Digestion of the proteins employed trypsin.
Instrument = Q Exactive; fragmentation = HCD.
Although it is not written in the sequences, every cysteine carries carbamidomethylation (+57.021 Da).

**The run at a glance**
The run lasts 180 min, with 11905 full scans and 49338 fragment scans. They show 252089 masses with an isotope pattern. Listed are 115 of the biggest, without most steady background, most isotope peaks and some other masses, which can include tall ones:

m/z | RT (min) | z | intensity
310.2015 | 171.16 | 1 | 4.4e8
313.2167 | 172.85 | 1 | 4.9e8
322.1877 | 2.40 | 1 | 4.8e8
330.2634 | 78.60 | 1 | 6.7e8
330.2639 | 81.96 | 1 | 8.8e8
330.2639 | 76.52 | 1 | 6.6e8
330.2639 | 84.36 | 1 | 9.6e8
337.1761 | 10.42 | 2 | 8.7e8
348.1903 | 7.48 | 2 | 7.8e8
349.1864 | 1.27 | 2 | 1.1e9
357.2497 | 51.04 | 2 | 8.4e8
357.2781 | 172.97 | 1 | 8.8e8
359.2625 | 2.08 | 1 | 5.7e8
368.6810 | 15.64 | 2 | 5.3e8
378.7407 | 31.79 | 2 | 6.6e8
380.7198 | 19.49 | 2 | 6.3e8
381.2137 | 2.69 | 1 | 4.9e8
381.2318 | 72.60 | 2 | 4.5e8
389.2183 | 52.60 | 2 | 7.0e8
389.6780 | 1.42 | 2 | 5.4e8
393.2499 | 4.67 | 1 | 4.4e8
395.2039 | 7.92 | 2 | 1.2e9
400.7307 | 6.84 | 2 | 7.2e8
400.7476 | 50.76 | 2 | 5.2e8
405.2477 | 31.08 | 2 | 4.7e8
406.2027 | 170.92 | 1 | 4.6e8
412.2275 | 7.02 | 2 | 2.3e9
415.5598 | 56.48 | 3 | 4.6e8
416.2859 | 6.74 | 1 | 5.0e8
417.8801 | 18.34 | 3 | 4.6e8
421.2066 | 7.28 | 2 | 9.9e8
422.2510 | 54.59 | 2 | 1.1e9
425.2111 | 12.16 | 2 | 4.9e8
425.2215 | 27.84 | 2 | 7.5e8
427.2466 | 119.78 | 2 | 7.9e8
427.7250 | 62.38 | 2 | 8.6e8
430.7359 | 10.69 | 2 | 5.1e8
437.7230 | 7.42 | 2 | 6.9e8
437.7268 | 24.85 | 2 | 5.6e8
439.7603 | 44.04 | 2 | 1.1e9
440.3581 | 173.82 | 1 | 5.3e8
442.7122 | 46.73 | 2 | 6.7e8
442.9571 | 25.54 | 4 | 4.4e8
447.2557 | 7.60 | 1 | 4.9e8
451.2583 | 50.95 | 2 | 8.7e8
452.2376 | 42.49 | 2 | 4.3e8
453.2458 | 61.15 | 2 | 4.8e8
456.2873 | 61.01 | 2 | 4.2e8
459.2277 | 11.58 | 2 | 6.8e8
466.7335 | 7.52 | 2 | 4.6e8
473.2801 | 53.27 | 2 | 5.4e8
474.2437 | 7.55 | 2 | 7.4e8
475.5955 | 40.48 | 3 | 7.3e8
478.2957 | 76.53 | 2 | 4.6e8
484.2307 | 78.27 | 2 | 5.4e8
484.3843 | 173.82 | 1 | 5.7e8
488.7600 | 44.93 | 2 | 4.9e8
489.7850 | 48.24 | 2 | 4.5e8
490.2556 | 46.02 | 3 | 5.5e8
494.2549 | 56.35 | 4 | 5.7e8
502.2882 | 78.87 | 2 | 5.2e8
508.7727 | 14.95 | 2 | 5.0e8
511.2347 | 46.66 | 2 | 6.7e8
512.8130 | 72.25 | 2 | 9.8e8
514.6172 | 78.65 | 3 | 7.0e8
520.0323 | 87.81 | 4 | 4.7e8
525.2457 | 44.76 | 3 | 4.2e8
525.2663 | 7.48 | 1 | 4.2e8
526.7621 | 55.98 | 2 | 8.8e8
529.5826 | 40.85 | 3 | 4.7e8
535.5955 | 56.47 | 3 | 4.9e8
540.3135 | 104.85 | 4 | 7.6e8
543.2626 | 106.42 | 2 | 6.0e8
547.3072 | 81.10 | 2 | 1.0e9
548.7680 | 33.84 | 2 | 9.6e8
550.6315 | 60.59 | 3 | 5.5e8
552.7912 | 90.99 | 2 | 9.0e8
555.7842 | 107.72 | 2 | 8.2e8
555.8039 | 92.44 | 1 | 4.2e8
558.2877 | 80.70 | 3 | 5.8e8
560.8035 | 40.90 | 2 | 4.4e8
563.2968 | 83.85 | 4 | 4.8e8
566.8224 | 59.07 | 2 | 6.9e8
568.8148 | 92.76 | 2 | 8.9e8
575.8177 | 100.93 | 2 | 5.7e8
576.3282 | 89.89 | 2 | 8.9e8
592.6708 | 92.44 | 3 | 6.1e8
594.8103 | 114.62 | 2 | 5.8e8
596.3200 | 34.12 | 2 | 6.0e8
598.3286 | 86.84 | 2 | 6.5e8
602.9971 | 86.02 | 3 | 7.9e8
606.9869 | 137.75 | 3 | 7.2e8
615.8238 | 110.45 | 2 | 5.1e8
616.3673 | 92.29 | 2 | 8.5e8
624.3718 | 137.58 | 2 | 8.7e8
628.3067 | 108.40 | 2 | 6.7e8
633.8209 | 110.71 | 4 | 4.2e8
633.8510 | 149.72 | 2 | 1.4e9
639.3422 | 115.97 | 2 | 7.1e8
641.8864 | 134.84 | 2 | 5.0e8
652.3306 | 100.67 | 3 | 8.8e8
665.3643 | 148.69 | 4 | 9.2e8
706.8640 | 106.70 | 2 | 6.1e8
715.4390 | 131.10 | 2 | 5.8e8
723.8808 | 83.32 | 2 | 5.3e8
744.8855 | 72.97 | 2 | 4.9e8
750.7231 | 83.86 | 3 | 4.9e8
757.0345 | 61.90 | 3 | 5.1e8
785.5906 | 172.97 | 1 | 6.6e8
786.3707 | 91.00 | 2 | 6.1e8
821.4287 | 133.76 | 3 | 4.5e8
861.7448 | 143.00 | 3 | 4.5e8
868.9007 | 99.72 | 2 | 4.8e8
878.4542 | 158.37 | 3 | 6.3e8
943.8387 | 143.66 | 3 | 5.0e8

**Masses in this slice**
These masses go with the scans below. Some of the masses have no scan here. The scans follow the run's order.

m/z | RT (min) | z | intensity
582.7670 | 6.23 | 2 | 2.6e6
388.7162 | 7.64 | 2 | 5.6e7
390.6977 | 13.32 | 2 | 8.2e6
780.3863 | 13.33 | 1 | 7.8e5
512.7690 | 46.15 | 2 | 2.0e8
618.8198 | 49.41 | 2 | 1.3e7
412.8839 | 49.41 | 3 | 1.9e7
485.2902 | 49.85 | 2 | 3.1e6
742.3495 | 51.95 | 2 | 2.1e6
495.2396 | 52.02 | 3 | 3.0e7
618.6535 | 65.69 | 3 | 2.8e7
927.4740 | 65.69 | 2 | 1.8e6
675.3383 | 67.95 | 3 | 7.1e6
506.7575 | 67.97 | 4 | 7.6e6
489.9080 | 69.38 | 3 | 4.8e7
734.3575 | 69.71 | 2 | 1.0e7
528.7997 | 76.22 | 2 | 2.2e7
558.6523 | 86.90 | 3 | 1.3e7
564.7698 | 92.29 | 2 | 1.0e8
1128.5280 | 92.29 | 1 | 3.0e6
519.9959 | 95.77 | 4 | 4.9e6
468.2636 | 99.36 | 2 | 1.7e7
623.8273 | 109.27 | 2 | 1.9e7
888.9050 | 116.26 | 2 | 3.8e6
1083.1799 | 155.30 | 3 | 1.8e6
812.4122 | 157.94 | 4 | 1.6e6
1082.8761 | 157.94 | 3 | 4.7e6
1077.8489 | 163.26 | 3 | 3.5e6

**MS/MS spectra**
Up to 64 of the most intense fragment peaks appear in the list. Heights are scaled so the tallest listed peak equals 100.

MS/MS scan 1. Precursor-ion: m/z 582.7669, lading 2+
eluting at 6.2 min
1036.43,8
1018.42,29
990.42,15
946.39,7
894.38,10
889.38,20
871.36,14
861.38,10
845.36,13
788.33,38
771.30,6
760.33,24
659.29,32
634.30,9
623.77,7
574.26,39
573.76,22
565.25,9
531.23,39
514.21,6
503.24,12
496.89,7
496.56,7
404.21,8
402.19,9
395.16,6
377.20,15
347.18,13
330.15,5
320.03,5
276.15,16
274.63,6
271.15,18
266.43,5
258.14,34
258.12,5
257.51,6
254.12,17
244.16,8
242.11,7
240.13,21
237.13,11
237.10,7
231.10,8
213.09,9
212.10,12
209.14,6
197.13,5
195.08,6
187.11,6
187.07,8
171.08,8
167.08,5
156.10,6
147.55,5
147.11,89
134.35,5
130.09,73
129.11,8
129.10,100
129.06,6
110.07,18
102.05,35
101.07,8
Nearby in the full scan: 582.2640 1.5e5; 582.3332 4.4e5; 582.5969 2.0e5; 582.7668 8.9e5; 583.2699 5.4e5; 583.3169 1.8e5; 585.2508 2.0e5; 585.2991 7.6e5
What it could be: {"NRMEQETEK": "firm"}
Ion assignments:
129.10  y1-H2O+
147.11  y1+
130.09  y1-NH3+
531.23  b4+
574.26  parent-NH3++
788.33  b6+
102.05  imm(E)
258.14  y2-H2O+
659.29  b5+
1018.42  b8+
760.33  a6+
573.76  parent-H2O++
889.38  b7+
271.15  b2+
254.12  b2-NH3+
276.15  y2+
377.20  y3+
990.42  a8+
871.36  b7-H2O+
503.24  a4+
894.38  y7+
861.38  a7+
213.09  internal ET-H2O
402.19  b3+
634.30  y5+
101.07  imm(Q)
231.10  internal ET
771.30  b6-NH3+
514.21  b4-NH3+
330.15  b5++

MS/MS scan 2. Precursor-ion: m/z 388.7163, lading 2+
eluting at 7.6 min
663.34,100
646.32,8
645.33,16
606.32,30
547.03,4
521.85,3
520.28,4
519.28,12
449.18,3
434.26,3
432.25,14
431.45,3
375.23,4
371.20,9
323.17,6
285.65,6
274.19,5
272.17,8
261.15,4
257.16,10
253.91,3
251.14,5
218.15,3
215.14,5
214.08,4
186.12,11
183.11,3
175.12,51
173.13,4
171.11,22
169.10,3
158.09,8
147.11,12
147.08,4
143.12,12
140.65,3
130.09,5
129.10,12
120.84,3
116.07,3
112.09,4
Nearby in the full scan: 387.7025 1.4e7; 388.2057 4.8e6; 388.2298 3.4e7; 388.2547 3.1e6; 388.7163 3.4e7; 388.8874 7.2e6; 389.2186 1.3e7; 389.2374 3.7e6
What it could be: {"IGSSGTVR": "firm"}
Ion assignments:
663.34  y7+
175.12  y1+
606.32  y6+
171.11  b2+
645.33  y7-H2O+
432.25  y4+
519.28  y5+
143.12  a2+
257.16  y2-NH3+
646.32  y7-NH3+
158.09  y1-NH3+
323.17  y7-H2O++
274.19  y2+
251.14  y5-H2O++
112.09  imm(R-NH3)
375.23  y3+

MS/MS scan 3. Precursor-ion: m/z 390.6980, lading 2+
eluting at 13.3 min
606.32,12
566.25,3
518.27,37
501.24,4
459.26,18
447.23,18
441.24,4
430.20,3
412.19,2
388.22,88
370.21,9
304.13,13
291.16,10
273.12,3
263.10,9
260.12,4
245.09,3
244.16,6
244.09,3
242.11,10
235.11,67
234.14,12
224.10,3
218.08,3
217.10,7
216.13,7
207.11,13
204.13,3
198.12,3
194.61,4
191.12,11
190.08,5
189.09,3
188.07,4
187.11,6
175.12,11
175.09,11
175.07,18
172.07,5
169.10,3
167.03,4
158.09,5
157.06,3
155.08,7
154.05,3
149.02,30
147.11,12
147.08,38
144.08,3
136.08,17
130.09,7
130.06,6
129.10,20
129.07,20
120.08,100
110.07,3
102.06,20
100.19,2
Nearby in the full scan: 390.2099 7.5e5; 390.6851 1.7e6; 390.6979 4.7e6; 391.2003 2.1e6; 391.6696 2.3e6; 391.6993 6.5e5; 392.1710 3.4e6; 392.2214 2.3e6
What it could be: {"SSFAPGSK": "firm"}
Ion assignments:
120.08  imm(F)
388.22  y4+
235.11  internal SF
147.08  a2+
129.10  y1-H2O+
175.07  b2+
459.26  y5+
207.11  internal SF-CO
304.13  b3-H2O+
234.14  y2+
606.32  y6+
147.11  y1+
242.11  internal PGS
291.16  y3+
370.21  y4-H2O+
216.13  y2-H2O+
130.09  y1-NH3+
155.08  internal PG
217.10  internal SF-H2O
194.61  y4++
441.24  y5-H2O+
224.10  internal PGS-H2O
169.10  internal AP
157.06  b2-H2O+

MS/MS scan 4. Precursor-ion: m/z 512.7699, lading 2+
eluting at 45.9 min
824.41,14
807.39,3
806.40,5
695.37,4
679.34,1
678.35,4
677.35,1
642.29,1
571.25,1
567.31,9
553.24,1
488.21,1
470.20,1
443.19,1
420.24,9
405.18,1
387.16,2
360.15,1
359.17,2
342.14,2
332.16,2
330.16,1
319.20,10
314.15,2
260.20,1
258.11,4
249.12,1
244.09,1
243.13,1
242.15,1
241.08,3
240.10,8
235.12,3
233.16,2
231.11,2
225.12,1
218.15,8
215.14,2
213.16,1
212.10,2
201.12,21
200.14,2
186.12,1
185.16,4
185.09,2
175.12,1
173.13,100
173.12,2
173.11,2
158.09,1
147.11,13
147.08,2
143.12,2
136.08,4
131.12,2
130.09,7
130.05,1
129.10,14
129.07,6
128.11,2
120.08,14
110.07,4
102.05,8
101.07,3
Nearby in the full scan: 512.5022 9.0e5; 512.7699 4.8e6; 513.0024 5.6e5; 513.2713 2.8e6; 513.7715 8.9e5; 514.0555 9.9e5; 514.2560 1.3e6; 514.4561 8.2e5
What it could be: {"SLEQFTTAK": "firm"}
Ion assignments:
173.13  a2+
201.12  b2+
824.41  y7+
120.08  imm(F)
129.10  y1-H2O+
147.11  y1+
319.20  y3+
567.31  y5+
420.24  y4+
218.15  y2+
240.10  internal EQ-H2O
102.05  imm(E)
130.09  y1-NH3+
806.40  y7-H2O+
695.37  y6+
678.35  y6-NH3+
258.11  internal EQ
101.07  imm(Q)
807.39  b7+
215.14  internal LE-CO
387.16  internal EQF-H2O
200.14  y2-H2O+
231.11  internal FT-H2O
243.13  internal LE
330.16  b3+
249.12  internal FT
677.35  y6-H2O+
225.12  internal LE-H2O
405.18  internal EQF

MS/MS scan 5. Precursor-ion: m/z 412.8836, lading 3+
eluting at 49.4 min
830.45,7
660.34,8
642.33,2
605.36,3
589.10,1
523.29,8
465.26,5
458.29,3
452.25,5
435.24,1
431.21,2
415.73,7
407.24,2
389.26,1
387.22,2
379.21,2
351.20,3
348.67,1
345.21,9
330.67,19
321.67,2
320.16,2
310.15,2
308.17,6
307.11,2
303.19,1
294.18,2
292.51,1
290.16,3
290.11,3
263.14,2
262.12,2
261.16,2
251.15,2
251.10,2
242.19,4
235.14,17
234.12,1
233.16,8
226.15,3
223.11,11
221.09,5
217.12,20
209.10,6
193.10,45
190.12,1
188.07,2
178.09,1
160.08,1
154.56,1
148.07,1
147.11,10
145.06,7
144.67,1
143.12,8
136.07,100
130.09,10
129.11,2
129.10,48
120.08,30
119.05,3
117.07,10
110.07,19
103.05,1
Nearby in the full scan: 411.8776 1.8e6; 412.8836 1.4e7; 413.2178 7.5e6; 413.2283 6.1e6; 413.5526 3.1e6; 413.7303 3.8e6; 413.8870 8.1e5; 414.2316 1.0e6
What it could be: {"GSYVGIHATGFK": "firm"}
Ion assignments:
136.07  imm(Y)
129.10  y1-H2O+
120.08  imm(F)
110.07  imm(H)
330.67  y6++
235.14  internal YV-CO
223.11  internal SY-CO
117.07  a2+
147.11  y1+
130.09  y1-NH3+
523.29  y5+
660.34  y6+
830.45  y8+
415.73  y8++
145.06  b2+
209.10  internal HA
308.17  internal GIH
465.26  y9++
452.25  y4+
351.20  y3+
290.11  b3-H2O+
263.14  internal YV
294.18  y2+
387.22  y7++
320.16  internal YVG
379.21  internal GIHA
251.15  internal IH
407.24  internal VGIH
321.67  y6-H2O++
642.33  y6-H2O+
251.10  internal SY
310.15  internal HAT
348.67  b7-H2O++

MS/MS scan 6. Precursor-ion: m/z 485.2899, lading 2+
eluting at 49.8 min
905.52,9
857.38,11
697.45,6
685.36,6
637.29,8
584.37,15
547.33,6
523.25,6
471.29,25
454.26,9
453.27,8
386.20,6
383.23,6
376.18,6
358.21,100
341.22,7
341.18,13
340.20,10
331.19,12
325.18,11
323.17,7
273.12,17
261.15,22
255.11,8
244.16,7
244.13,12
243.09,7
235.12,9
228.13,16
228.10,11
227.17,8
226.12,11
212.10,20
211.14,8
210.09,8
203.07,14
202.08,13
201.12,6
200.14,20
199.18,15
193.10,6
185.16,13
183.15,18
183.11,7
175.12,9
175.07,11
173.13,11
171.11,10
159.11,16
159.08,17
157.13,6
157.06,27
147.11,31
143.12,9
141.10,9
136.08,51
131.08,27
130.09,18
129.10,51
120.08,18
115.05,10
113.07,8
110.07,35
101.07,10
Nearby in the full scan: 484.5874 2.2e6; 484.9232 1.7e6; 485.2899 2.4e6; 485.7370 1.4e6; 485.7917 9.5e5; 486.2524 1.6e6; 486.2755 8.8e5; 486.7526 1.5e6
What it could be: {"ASNLLLPNK": "firm"}
Ion assignments:
358.21  y3+
129.10  y1-H2O+
147.11  y1+
131.08  a2+
471.29  y4+
261.15  y2+
130.09  y1-NH3+
159.08  b2+
273.12  b3+
584.37  y5+
341.18  y3-NH3+
244.13  y2-NH3+
325.18  internal LPN
340.20  y3-H2O+
454.26  y4-NH3+
255.11  b3-H2O+
341.22  internal NLL
386.20  b4+
697.45  y6+

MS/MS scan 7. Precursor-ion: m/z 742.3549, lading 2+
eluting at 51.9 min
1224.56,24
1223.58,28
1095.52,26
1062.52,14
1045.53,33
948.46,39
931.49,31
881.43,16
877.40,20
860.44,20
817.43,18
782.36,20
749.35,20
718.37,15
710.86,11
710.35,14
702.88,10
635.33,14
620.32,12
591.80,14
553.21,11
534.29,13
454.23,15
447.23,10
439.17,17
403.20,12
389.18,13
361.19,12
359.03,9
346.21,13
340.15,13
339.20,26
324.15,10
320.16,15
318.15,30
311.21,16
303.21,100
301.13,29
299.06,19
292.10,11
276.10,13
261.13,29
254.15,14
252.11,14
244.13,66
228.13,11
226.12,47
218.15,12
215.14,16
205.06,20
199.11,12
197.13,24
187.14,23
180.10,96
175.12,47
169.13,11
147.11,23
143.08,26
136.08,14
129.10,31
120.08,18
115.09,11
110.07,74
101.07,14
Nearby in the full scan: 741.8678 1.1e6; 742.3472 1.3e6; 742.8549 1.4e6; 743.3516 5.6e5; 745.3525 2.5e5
What it could be: {"LM(ox)GAFAQEMADKR": "firm"}
Ion assignments:
303.21  y2+
175.12  y1+
948.46  y8+
318.15  b3+
261.13  b2+
1223.58  y11+
1095.52  y9+
197.13  b2-CH4SO+
749.35  y6+
877.40  y7+
120.08  imm(F)
101.07  imm(Q)
710.35  parent-CH4SO++
254.15  b3-CH4SO+
276.10  internal M(ox)GA
389.18  b4+
361.19  a4+
620.32  y5+
Probable second peptide in the scan: AATLNMVM(ox)TSTGAAK, charge 2, m/z 741.86; its peaks: b2+ 143.08, y1+ 147.11, y2+ 218.15, b3+ 244.13, y4+ 346.21, y6+ 534.29, y7+ 635.33, y8+ 782.36

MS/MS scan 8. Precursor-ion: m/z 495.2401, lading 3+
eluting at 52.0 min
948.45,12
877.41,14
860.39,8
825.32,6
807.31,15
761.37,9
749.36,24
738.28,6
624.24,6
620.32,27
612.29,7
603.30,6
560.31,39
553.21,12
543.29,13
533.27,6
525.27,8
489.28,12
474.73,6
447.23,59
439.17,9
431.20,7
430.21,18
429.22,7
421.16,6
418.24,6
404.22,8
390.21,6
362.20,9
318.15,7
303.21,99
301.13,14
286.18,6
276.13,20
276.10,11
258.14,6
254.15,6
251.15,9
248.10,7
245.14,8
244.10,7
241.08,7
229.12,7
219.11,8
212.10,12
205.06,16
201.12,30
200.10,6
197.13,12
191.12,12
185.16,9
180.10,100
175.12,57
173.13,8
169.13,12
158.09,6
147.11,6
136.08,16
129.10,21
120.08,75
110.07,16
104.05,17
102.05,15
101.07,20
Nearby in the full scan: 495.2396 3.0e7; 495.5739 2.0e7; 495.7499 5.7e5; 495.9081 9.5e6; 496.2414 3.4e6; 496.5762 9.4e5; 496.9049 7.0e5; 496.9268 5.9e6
The same neutral mass as scan 7, at another charge and at about the same time. The peaks in common include that scan's b3+, y1+, y2+, y5+, y6+, y7+ and y8+.
What it could be: {"LM(ox)GAFAQEMADKR": "firm"}
Ion assignments:
303.21  y2+
120.08  imm(F)
175.12  y1+
620.32  y5+
749.36  y6+
276.13  internal GAF
101.07  imm(Q)
430.21  y7-H2O++
104.05  imm(M)
102.05  imm(E)
877.41  y7+
543.29  b6-CH4SO+
489.28  y4+
197.13  b2-CH4SO+
948.45  y8+
276.10  internal M(ox)GA
860.39  y7-NH3+
245.14  y4++
612.29  y11++
318.15  b3+
286.18  y2-NH3+
158.09  y1-NH3+
474.73  y8++
603.30  y5-NH3+
254.15  b3-CH4SO+
418.24  y3+

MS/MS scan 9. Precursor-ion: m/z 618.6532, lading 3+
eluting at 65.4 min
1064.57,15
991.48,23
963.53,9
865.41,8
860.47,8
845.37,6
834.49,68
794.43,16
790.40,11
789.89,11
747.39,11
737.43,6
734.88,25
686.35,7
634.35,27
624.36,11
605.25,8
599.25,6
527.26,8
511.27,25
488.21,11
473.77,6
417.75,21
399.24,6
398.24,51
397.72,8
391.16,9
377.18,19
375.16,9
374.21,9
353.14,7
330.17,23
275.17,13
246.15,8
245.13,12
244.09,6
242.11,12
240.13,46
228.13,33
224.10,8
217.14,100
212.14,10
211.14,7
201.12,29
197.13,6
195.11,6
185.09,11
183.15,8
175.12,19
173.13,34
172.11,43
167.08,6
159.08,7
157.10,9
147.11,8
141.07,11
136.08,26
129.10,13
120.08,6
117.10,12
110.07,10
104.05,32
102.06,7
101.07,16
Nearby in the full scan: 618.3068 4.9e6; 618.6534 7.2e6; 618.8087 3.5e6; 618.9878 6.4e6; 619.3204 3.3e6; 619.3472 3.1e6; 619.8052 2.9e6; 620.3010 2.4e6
What it could be: {"GTVQPSGYTEPLLHQAR": "firm"}
Ion assignments:
834.49  y7+
240.13  b3-H2O+
136.08  imm(Y)
734.88  y13++
511.27  y4+
417.75  y7++
175.12  y1+
101.07  imm(Q)
1064.57  y9+
242.11  internal PSG
790.40  y14-NH3++
141.07  b2-H2O+
624.36  y5+
789.89  y14-H2O++
110.07  imm(H)
374.21  y3+
963.53  y8+
246.15  y2+
224.10  internal PSG-H2O
686.35  y12++
159.08  b2+
102.06  imm(E)
737.43  y6+

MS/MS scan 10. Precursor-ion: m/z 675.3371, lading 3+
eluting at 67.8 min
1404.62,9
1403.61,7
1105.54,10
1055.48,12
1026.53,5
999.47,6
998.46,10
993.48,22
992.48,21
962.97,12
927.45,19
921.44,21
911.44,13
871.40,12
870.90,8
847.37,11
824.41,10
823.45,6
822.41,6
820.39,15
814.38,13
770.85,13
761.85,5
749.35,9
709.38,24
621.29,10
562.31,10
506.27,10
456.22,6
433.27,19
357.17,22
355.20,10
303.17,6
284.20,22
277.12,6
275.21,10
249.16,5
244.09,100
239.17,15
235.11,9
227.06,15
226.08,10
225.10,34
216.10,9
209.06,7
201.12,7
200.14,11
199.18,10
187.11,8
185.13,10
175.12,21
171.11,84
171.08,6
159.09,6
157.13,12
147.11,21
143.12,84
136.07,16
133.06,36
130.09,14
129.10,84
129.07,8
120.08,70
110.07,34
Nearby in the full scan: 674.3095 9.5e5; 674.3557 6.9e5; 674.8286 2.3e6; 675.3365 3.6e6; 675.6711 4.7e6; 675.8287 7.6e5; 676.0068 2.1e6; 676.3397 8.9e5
What it could be: {"VALLSHSNFGSSDFESAKK": "firm"}
Ion assignments:
129.10  y1-H2O+
143.12  a2+
171.11  b2+
120.08  imm(F)
110.07  imm(H)
225.10  internal SH
709.38  y6+
284.20  b3+
147.11  y1+
927.45  y17++
433.27  y4+
130.09  y1-NH3+
770.85  y14++
911.44  y8+
157.13  internal AL-CO
962.97  y18++
871.40  y16++ 13C
200.14  internal AK
824.41  y7+
185.13  internal AL
562.31  y5+
275.21  y2+
355.20  y6++
870.90  y16++
201.12  internal LS
277.12  internal FE
456.22  y8++
761.85  y14-H2O++
1026.53  b10+

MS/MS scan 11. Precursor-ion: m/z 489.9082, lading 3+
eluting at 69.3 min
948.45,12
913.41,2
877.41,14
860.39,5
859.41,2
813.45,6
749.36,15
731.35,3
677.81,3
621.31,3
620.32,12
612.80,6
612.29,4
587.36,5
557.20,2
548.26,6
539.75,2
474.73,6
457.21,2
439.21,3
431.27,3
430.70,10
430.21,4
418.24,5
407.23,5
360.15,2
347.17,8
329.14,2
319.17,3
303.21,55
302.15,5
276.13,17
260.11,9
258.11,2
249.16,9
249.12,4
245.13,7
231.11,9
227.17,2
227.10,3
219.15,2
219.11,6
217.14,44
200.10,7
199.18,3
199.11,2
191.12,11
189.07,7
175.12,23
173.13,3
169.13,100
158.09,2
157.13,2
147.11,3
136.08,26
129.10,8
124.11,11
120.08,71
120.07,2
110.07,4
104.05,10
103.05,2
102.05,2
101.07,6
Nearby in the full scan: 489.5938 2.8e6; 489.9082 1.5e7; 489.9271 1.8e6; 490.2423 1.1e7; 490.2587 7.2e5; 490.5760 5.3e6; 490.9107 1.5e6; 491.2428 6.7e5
Relative to scan 7, the neutral mass is about 15.99 Da lighter. The peaks in common include scan 7's y1+, y2+, y5+, y6+, y7+ and y8+. Shifted by that mass: that scan's b2+ to 245.13, b3+ to 302.15.
What it could be: {"LMGAFAQEMADKR": "firm"}
Ion assignments:
120.08  imm(F)
303.21  y2+
217.14  a2+
175.12  y1+
276.13  internal GAF
749.36  y6+
877.41  y7+
620.32  y5+
948.45  y8+
191.12  internal AF-CO
104.05  imm(M)
430.70  y7-NH3++
260.11  internal MGA
347.17  internal FAQ
189.07  internal MG
200.10  internal AQ
245.13  b2+
548.26  y9++
474.73  y8++
219.11  internal AF
101.07  imm(Q)
302.15  b3+
418.24  y3+
860.39  y7-NH3+
612.29  y11++
430.21  y7-H2O++
677.81  y12++
731.35  y6-H2O+
439.21  y7++
859.41  y7-H2O+
539.75  y9-NH3++
102.05  imm(E)
158.09  y1-NH3+
258.11  internal QE
329.14  internal AQE

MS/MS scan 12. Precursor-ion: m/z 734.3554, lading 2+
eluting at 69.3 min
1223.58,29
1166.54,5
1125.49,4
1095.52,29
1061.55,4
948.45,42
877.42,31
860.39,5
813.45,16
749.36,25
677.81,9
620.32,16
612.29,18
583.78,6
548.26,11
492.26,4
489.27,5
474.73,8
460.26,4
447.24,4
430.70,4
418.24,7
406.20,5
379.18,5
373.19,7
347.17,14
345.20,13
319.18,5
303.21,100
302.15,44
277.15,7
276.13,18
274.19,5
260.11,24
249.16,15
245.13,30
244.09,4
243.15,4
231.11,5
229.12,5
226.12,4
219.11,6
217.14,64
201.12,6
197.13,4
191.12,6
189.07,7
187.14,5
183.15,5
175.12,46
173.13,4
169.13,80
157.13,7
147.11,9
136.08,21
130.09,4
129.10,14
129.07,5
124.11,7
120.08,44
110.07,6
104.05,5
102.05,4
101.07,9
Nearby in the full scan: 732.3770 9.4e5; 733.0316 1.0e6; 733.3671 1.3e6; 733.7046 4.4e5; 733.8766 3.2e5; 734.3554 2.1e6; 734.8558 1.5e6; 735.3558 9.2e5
The same neutral mass as scan 11, in a different charge state and at about the same time. Recurring here: scan 11's y5+, y6+, y7+, y8+, y8++, y9++, y11++ and y12++.
What it could be: {"LMGAFAQEMADKR": "firm"}
Ion assignments:
303.21  y2+
217.14  a2+
175.12  y1+
302.15  b3+
120.08  imm(F)
948.45  y8+
877.42  y7+
245.13  b2+
1095.52  y9+
1223.58  y11+
749.36  y6+
260.11  internal MGA
276.13  internal GAF
612.29  y11++
620.32  y5+
347.17  internal FAQ
345.20  a4+
548.26  y9++
101.07  imm(Q)
677.81  y12++
474.73  y8++
418.24  y3+
189.07  internal MG
373.19  b4+
583.78  y10++
191.12  internal AF-CO
219.11  internal AF
489.27  y4+
104.05  imm(M)
1166.54  y10+
129.07  internal GA
860.39  y7-NH3+
430.70  y7-NH3++
102.05  imm(E)

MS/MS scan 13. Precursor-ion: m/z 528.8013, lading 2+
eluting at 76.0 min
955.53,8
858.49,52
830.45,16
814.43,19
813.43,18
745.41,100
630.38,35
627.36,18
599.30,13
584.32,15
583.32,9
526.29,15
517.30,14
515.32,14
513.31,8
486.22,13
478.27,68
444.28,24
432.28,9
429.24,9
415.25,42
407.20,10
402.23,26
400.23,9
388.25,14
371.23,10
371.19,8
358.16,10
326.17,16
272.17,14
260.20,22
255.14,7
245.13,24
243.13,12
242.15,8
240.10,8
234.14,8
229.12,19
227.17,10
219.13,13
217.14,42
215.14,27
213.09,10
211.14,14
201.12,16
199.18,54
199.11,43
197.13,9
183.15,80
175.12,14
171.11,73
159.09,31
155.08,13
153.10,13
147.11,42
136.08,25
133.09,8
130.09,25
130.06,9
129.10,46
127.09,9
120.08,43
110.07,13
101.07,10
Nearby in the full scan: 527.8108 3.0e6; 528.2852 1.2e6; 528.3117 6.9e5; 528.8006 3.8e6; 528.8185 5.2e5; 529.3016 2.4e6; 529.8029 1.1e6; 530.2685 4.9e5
What it could be: {"TPIDLEQLK": "firm"}
Ion assignments:
745.41  y6+
171.11  a2+
478.27  y8++
858.49  y7+
129.10  y1-H2O+
199.11  b2+
147.11  y1+
630.38  y5+
130.09  y1-NH3+
260.20  y2+
326.17  internal PID
388.25  y3+
517.30  y4+
486.22  internal DLEQ
358.16  internal DLE
371.23  y3-NH3+
101.07  imm(Q)
371.19  internal LEQ

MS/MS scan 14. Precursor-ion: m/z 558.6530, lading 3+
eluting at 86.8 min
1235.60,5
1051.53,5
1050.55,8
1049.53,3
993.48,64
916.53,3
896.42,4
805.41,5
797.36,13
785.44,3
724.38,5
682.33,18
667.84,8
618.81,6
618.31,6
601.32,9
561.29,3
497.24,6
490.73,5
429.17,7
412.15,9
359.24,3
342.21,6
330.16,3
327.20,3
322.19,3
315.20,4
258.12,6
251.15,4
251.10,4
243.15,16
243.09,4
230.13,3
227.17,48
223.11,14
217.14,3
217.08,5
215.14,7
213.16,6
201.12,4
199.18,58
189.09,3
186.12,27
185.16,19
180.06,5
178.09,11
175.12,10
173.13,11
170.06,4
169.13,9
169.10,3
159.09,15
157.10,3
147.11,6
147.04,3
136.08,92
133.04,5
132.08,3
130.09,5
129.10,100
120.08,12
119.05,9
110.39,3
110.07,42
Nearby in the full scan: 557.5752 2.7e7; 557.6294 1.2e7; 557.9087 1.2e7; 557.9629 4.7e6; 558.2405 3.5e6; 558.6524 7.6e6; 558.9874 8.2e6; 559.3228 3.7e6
What it could be: {"ILIVGGKPVDYCLAR": "firm"}
Ion assignments:
129.10  internal VG-CO
136.08  imm(Y)
993.48  y8+
199.18  a2+
227.17  b2+
186.12  internal GK
185.16  internal IV-CO
682.33  y5+
243.15  internal GGK
797.36  y6+
175.12  y1+
667.84  y12++
497.24  y8++
213.16  internal IV
342.21  y3-NH3+
618.81  y11++ 13C
618.31  y11++
724.38  y13++
1235.60  y11+
133.04  imm(C(cam))
896.42  y7+
327.20  internal IVGG
561.29  y9++
157.10  internal VG
359.24  y3+

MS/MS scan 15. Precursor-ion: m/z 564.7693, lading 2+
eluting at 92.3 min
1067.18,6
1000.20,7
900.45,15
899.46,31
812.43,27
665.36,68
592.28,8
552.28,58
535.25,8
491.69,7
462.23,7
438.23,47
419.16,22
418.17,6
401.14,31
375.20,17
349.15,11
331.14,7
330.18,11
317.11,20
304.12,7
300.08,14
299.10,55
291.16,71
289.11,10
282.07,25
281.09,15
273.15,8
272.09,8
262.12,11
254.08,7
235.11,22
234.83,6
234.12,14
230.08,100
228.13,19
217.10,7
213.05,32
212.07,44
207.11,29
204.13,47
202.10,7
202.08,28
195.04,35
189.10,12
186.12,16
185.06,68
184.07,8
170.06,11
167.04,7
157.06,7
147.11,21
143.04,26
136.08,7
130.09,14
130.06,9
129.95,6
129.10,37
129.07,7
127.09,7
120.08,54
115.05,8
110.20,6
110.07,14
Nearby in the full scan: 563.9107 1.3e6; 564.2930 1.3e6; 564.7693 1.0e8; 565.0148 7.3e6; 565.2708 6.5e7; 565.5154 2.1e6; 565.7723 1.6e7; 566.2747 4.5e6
What it could be: {"DNSFLNFSGK": "firm"}
Ion assignments:
230.08  b2+
291.16  y3+
665.36  y6+
552.28  y5+
299.10  b3-H2O+
120.08  imm(F)
438.23  y4+
204.13  y2+
212.07  b2-H2O+
129.10  y1-H2O+
213.05  b2-NH3+
899.46  y8+
207.11  internal SF-CO
202.08  a2+
812.43  y7+
235.11  internal SF
147.11  y1+
317.11  b3+
228.13  internal LN
375.20  internal FLN
186.12  y2-H2O+
234.12  internal NF-CO
300.08  b3-NH3+
130.09  y1-NH3+
262.12  internal NF
349.15  internal NSF
289.11  a3+
273.15  y3-H2O+
535.25  y5-NH3+
217.10  internal SF-H2O
331.14  internal NSF-H2O
462.23  internal NSFL

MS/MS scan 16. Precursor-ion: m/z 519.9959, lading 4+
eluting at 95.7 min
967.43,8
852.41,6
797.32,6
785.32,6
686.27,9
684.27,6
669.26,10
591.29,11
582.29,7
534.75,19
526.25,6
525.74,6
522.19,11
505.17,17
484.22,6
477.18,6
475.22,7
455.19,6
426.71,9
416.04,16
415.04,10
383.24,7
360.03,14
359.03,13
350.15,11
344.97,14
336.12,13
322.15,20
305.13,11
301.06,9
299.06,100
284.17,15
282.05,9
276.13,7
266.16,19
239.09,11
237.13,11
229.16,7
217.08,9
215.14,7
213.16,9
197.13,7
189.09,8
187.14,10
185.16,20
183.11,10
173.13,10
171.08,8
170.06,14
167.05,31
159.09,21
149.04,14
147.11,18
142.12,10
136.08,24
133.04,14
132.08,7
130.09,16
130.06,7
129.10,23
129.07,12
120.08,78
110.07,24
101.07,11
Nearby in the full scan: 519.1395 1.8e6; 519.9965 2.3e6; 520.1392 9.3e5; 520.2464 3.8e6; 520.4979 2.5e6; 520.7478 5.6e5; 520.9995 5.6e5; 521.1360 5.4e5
What it could be: {"WYGDFQVLTDCTAHVHK": "firm"}
Ion assignments:
120.08  imm(F)
136.08  imm(Y)
110.07  imm(H)
129.10  y1-H2O+
159.09  imm(W)
322.15  a2+
266.16  y2-H2O+
534.75  y9++
147.11  y1+
130.09  y1-NH3+
284.17  y2+
133.04  imm(C(cam))
336.12  internal YGD
522.19  b4+
350.15  b2+
101.07  imm(Q)
591.29  y10++
669.26  b5+
426.71  y7++
967.43  y8+
383.24  y3+
475.22  y8-H2O++
582.29  y10-H2O++
852.41  y7+
797.32  b6+
525.74  y9-H2O++
484.22  y8++

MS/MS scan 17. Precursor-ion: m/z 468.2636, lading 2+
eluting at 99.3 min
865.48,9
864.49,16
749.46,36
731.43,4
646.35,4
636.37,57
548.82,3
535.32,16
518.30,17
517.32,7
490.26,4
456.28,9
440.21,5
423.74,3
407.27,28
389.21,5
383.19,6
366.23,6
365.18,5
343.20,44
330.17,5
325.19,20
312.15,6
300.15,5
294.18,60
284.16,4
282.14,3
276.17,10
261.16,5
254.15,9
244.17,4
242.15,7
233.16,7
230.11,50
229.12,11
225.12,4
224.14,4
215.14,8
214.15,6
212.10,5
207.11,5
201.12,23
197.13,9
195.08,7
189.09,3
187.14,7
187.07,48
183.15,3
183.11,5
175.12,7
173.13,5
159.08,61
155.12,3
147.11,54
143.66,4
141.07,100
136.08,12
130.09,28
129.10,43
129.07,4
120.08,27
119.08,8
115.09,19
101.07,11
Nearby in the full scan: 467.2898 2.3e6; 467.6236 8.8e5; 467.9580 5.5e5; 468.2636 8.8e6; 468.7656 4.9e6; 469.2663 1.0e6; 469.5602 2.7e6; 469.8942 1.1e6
What it could be: {"ADLTQLFK": "firm"}
Ion assignments:
159.08  a2+
294.18  y2+
636.37  y5+
147.11  y1+
230.11  internal TQ
187.07  b2+
343.20  internal LTQ
129.10  y1-H2O+
749.46  y6+
130.09  y1-NH3+
407.27  y3+
120.08  imm(F)
201.12  internal DL-CO
325.19  internal LTQ-H2O
518.30  y4-NH3+
864.49  y7+
535.32  y4+
101.07  imm(Q)
229.12  internal DL
276.17  y2-H2O+
456.28  internal LTQL
197.13  internal LT-H2O
215.14  internal LT
242.15  internal QL
233.16  internal LF-CO
187.14  internal LT-CO
214.15  internal QL-CO
312.15  internal DLT-H2O
383.19  b4-H2O+
366.23  y6-H2O++
212.10  internal TQ-H2O
261.16  internal LF
330.17  internal DLT
300.15  b3+
282.14  b3-H2O+
423.74  y7-H2O++

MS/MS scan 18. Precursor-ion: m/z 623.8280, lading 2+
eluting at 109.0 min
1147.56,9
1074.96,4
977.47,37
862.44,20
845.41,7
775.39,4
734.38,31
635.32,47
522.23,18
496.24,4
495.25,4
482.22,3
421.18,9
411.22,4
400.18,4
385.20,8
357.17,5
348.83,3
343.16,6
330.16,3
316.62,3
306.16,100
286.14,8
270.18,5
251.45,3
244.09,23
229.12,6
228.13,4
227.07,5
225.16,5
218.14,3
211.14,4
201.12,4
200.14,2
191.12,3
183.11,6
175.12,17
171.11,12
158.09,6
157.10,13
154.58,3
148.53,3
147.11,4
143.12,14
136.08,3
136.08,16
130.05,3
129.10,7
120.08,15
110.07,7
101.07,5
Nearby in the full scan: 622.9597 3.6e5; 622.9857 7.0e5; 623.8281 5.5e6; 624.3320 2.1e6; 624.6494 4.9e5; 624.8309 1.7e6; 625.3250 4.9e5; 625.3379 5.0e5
What it could be: {"VGIDQVLTDMR": "firm"}
Ion assignments:
306.16  y2+
635.32  y5+
977.47  y8+
734.38  y6+
244.09  internal DQ
862.44  y7+
522.23  y4+
175.12  y1+
143.12  internal GI-CO
157.10  b2+
171.11  internal GI
421.18  y3+
385.20  b4+
286.14  internal GID
845.41  y7-NH3+
129.10  a2+
343.16  internal DQV
158.09  y1-NH3+
229.12  internal ID
357.17  internal IDQ
101.07  imm(Q)
270.18  b3+
496.24  b5-NH3+
201.12  internal ID-CO
495.25  b5-H2O+
228.13  internal QV
330.16  internal LTD

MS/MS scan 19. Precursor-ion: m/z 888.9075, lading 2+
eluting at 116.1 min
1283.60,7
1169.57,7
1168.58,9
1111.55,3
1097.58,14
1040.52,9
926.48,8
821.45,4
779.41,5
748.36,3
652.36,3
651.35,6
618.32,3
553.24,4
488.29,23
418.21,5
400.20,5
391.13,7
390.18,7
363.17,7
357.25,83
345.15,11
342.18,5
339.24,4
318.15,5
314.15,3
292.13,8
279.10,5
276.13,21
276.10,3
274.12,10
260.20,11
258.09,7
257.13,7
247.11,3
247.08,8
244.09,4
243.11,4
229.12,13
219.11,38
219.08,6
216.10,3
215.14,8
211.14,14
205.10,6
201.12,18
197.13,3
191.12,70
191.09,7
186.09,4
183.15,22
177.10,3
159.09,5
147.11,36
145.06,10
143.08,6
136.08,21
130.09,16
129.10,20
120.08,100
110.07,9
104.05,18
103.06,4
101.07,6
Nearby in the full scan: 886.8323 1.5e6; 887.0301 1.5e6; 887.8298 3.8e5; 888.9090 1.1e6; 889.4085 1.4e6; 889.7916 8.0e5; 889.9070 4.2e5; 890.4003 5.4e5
What it could be: {"AFGSMDGANFQYMPLK": "firm"}
Ion assignments:
120.08  imm(F)
357.25  y3+
191.12  a2+
219.11  b2+
147.11  y1+
488.29  y4+
183.15  internal PL-CO
136.08  imm(Y)
276.13  b3+
129.10  y1-H2O+
104.05  imm(M)
130.09  y1-NH3+
211.14  internal PL
260.20  y2+
345.15  b4-H2O+
145.06  internal GS
1168.58  y10+
1040.52  y8+
292.13  internal QY
247.08  internal MD
926.48  y7+
1283.60  y11+
390.18  internal NFQ
363.17  b4+
191.09  internal SM-CO
391.13  internal GSMD
651.35  y5+
219.08  internal SM
205.10  internal FG
101.07  imm(Q)
779.41  y6+
342.18  internal MPL
339.24  y3-H2O+
244.09  internal DGA
186.09  internal AN
553.24  internal NFQY
177.10  internal FG-CO
1111.55  y9+

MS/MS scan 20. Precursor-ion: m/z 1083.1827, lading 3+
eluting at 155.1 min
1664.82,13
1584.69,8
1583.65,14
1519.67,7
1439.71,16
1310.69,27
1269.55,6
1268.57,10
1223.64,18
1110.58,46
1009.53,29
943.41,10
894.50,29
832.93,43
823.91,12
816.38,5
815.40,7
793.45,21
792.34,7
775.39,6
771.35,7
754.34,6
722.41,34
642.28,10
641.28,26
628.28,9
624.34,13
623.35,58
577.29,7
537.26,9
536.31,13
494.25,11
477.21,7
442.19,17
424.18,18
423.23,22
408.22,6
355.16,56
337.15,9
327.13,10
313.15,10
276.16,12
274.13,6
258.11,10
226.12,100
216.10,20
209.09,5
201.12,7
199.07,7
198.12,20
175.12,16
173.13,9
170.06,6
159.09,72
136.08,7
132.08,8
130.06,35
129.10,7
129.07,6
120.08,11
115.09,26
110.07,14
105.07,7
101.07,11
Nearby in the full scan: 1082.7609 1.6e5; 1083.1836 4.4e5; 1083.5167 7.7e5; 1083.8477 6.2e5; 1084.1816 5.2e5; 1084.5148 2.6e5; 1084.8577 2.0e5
What it could be: {"VWHAM(ox)PQSLSDWEPQESLTDTAVSLFTR": "firm"}
Ion assignments:
226.12  internal PQ
159.09  imm(W)
623.35  y5+
355.16  internal EPQ
1110.58  y10+
832.93  y15++
722.41  y6+
1009.53  y9+
894.50  y8+
1310.69  y12+
641.28  b5+
423.23  y3+
793.45  y7+
198.12  internal PQ-CO
216.10  internal QS
1223.64  y11+
442.19  internal PQES
175.12  y1+
1439.71  y13+
110.07  imm(H)
536.31  y4+
1664.82  y15+
823.91  y15-H2O++
276.16  y2+
120.08  imm(F)
101.07  imm(Q)
494.25  b4+
1268.57  b11+
258.11  internal QE
313.15  internal PQS
173.13  internal SL-CO
337.15  internal EPQ-H2O
792.34  b13++
201.12  internal SL
577.29  b5-CH4SO+
477.21  b8++
775.39  y14-H2O++

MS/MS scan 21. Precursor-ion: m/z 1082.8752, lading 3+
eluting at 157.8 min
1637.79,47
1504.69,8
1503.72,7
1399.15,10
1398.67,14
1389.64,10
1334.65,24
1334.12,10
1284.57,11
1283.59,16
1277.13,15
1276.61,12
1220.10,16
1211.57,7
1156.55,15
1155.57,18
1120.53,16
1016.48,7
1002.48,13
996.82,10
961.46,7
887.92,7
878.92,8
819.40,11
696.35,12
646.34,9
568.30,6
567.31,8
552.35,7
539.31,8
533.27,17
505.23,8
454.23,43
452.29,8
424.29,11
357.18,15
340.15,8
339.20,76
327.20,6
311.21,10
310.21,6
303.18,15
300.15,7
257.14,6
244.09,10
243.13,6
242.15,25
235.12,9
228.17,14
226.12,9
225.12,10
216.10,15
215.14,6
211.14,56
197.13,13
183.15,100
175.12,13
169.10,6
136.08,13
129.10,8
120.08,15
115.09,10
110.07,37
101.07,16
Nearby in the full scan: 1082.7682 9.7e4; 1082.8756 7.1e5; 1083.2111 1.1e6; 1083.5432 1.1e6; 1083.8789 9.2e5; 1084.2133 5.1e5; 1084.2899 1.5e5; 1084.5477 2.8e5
What it could be: {"AGLPLQDLEFIQFHPSGIYGSGCLITEGAR": "firm"}
Ion assignments:
183.15  internal LP-CO
339.20  b4+
211.14  internal LP
1637.79  y16+
454.23  internal PLQD
110.07  imm(H)
242.15  b3+
1155.57  y21++
533.27  y5+
1120.53  y11+
1283.59  y12+
1220.10  y22++
101.07  a2+
120.08  imm(F)
303.18  y3+
357.18  internal LQD
216.10  internal QD-CO
197.13  internal IT-H2O
136.08  imm(Y)
175.12  y1+
1276.61  y23++
696.35  internal PLQDLE
819.40  y16++
424.29  a5+
1334.12  y24++
225.12  internal LE-H2O
244.09  internal QD
1389.64  y25-NH3++
311.21  a4+
646.34  y6+
235.12  internal HP
505.23  internal DLEF
878.92  y17-H2O++
452.29  b5+
567.31  internal PLQDL
1016.48  y19-H2O++
961.46  y18++
1211.57  y22-NH3++
887.92  y17++
215.14  internal IT
243.13  internal LE

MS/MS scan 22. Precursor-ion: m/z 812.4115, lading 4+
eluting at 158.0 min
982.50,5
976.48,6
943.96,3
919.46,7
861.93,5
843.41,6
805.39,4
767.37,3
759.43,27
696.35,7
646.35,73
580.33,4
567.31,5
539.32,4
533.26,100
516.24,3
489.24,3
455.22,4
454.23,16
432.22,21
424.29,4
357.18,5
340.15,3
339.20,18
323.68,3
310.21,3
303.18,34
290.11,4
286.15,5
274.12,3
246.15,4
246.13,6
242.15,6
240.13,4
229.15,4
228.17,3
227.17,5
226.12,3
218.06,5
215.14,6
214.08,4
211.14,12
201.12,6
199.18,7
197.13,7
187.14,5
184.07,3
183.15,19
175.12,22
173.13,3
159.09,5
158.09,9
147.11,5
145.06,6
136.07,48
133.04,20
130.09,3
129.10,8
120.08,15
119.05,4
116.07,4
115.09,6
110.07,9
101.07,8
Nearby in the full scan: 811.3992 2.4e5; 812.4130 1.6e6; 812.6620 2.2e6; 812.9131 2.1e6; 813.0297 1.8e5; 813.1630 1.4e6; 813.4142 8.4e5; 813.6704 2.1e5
Same neutral mass as scan 21, in a different charge state and at about the same time. The peaks in common include scan 21's b3+, b4+, y1+, y3+, y5+ and y6+.
What it could be: {"AGLPLQDLEFIQFHPSGIYGSGCLITEGAR": "good"}
Ion assignments:
533.26  y5+
646.35  y6+
136.07  imm(Y)
303.18  y3+
759.43  y7+
175.12  y1+
432.22  y4+
133.04  imm(C(cam))
183.15  internal LP-CO
339.20  b4+
454.23  internal PLQD
120.08  imm(F)
211.14  internal LP
158.09  y1-NH3+
110.07  imm(H)
101.07  a2+
696.35  internal PLQDLE
919.46  y8+
197.13  internal IT-H2O
199.18  internal LI-CO
976.48  y9+
242.15  b3+
246.13  internal CL-CO
215.14  internal IT
145.06  internal SG
567.31  internal PLQDL
227.17  internal LI
286.15  y3-NH3+
982.50  b18++
218.06  internal GC
357.18  internal LQD
187.14  internal IT-CO
246.15  y2+
516.24  y5-NH3+
323.68  y6++
274.12  internal CL

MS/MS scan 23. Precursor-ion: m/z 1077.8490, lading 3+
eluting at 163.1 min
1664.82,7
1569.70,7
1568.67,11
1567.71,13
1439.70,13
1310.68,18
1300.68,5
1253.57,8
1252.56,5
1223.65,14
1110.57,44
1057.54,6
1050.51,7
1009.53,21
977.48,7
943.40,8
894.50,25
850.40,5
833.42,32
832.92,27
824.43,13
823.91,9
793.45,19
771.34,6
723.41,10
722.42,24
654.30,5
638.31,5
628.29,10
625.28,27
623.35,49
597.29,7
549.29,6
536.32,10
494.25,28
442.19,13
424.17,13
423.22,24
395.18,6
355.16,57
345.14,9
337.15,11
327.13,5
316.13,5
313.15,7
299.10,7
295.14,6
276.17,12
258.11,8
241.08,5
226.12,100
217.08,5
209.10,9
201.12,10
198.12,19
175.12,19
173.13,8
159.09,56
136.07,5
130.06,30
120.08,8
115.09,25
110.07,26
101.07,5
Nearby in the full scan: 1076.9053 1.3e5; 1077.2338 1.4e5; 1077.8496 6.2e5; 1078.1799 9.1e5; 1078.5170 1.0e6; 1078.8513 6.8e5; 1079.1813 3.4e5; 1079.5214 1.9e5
Against scan 20, this peptide measures about 16.00 Da lighter. Shared peaks include that scan's y7+, y8+, y9+, y10+, y11+, y12+, y15+ and y15++. Shifted by that mass: that scan's b5+ to 625.28, b11+ to 1252.56.
What it could be: {"VWHAMPQSLSDWEPQESLTDTAVSLFTR": "firm"}
Ion assignments:
226.12  internal PQ
355.16  internal EPQ
159.09  imm(W)
623.35  y5+
1110.57  y10+
833.42  y15++ 13C
494.25  b4+
625.28  b5+
832.92  y15++
110.07  imm(H)
894.50  y8+
722.42  y6+
1009.53  y9+
793.45  y7+
198.12  internal PQ-CO
175.12  y1+
1310.68  y12+
1223.65  y11+
1567.71  b13+
442.19  internal PQES
276.17  y2+
337.15  internal EPQ-H2O
536.32  y4+
628.29  internal PQSLSD
201.12  internal SL
209.10  internal HA
345.14  internal QES
823.91  y15-H2O++
173.13  internal SL-CO
120.08  imm(F)
258.11  internal QE
1253.57  b11+ 13C
1050.51  b9+
1664.82  y15+
597.29  a5+
313.15  b5++
327.13  internal QES-H2O
101.07  imm(Q)
316.13  internal WE
1252.56  b11+
217.08  internal ES
850.40  b7+

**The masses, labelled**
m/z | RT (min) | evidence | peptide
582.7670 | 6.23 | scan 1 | NRMEQETEK
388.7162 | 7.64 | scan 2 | IGSSGTVR
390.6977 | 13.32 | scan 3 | SSFAPGSK
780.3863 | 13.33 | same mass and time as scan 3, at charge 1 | SSFAPGSK
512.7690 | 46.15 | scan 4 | SLEQFTTAK
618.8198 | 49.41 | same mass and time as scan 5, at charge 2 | GSYVGIHATGFK
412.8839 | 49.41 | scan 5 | GSYVGIHATGFK
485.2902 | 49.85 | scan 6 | ASNLLLPNK
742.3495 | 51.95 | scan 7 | LM(ox)GAFAQEMADKR
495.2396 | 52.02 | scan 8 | LM(ox)GAFAQEMADKR
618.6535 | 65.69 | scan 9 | GTVQPSGYTEPLLHQAR
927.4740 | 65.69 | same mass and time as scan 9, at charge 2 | GTVQPSGYTEPLLHQAR
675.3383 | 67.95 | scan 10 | VALLSHSNFGSSDFESAKK
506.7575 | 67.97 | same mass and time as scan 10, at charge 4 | VALLSHSNFGSSDFESAKK
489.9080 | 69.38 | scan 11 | LMGAFAQEMADKR
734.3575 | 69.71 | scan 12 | LMGAFAQEMADKR
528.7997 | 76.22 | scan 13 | TPIDLEQLK
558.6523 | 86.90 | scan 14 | ILIVGGKPVDYCLAR
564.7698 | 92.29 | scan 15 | DNSFLNFSGK
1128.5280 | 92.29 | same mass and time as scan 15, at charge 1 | DNSFLNFSGK
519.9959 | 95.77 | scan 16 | WYGDFQVLTDCTAHVHK
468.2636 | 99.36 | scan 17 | ADLTQLFK
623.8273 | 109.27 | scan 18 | VGIDQVLTDMR
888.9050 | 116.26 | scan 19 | AFGSMDGANFQYMPLK
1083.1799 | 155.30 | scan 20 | VWHAM(ox)PQSLSDWEPQESLTDTAVSLFTR
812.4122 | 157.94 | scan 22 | AGLPLQDLEFIQFHPSGIYGSGCLITEGAR
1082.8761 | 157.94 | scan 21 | AGLPLQDLEFIQFHPSGIYGSGCLITEGAR
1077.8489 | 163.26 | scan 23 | VWHAMPQSLSDWEPQESLTDTAVSLFTR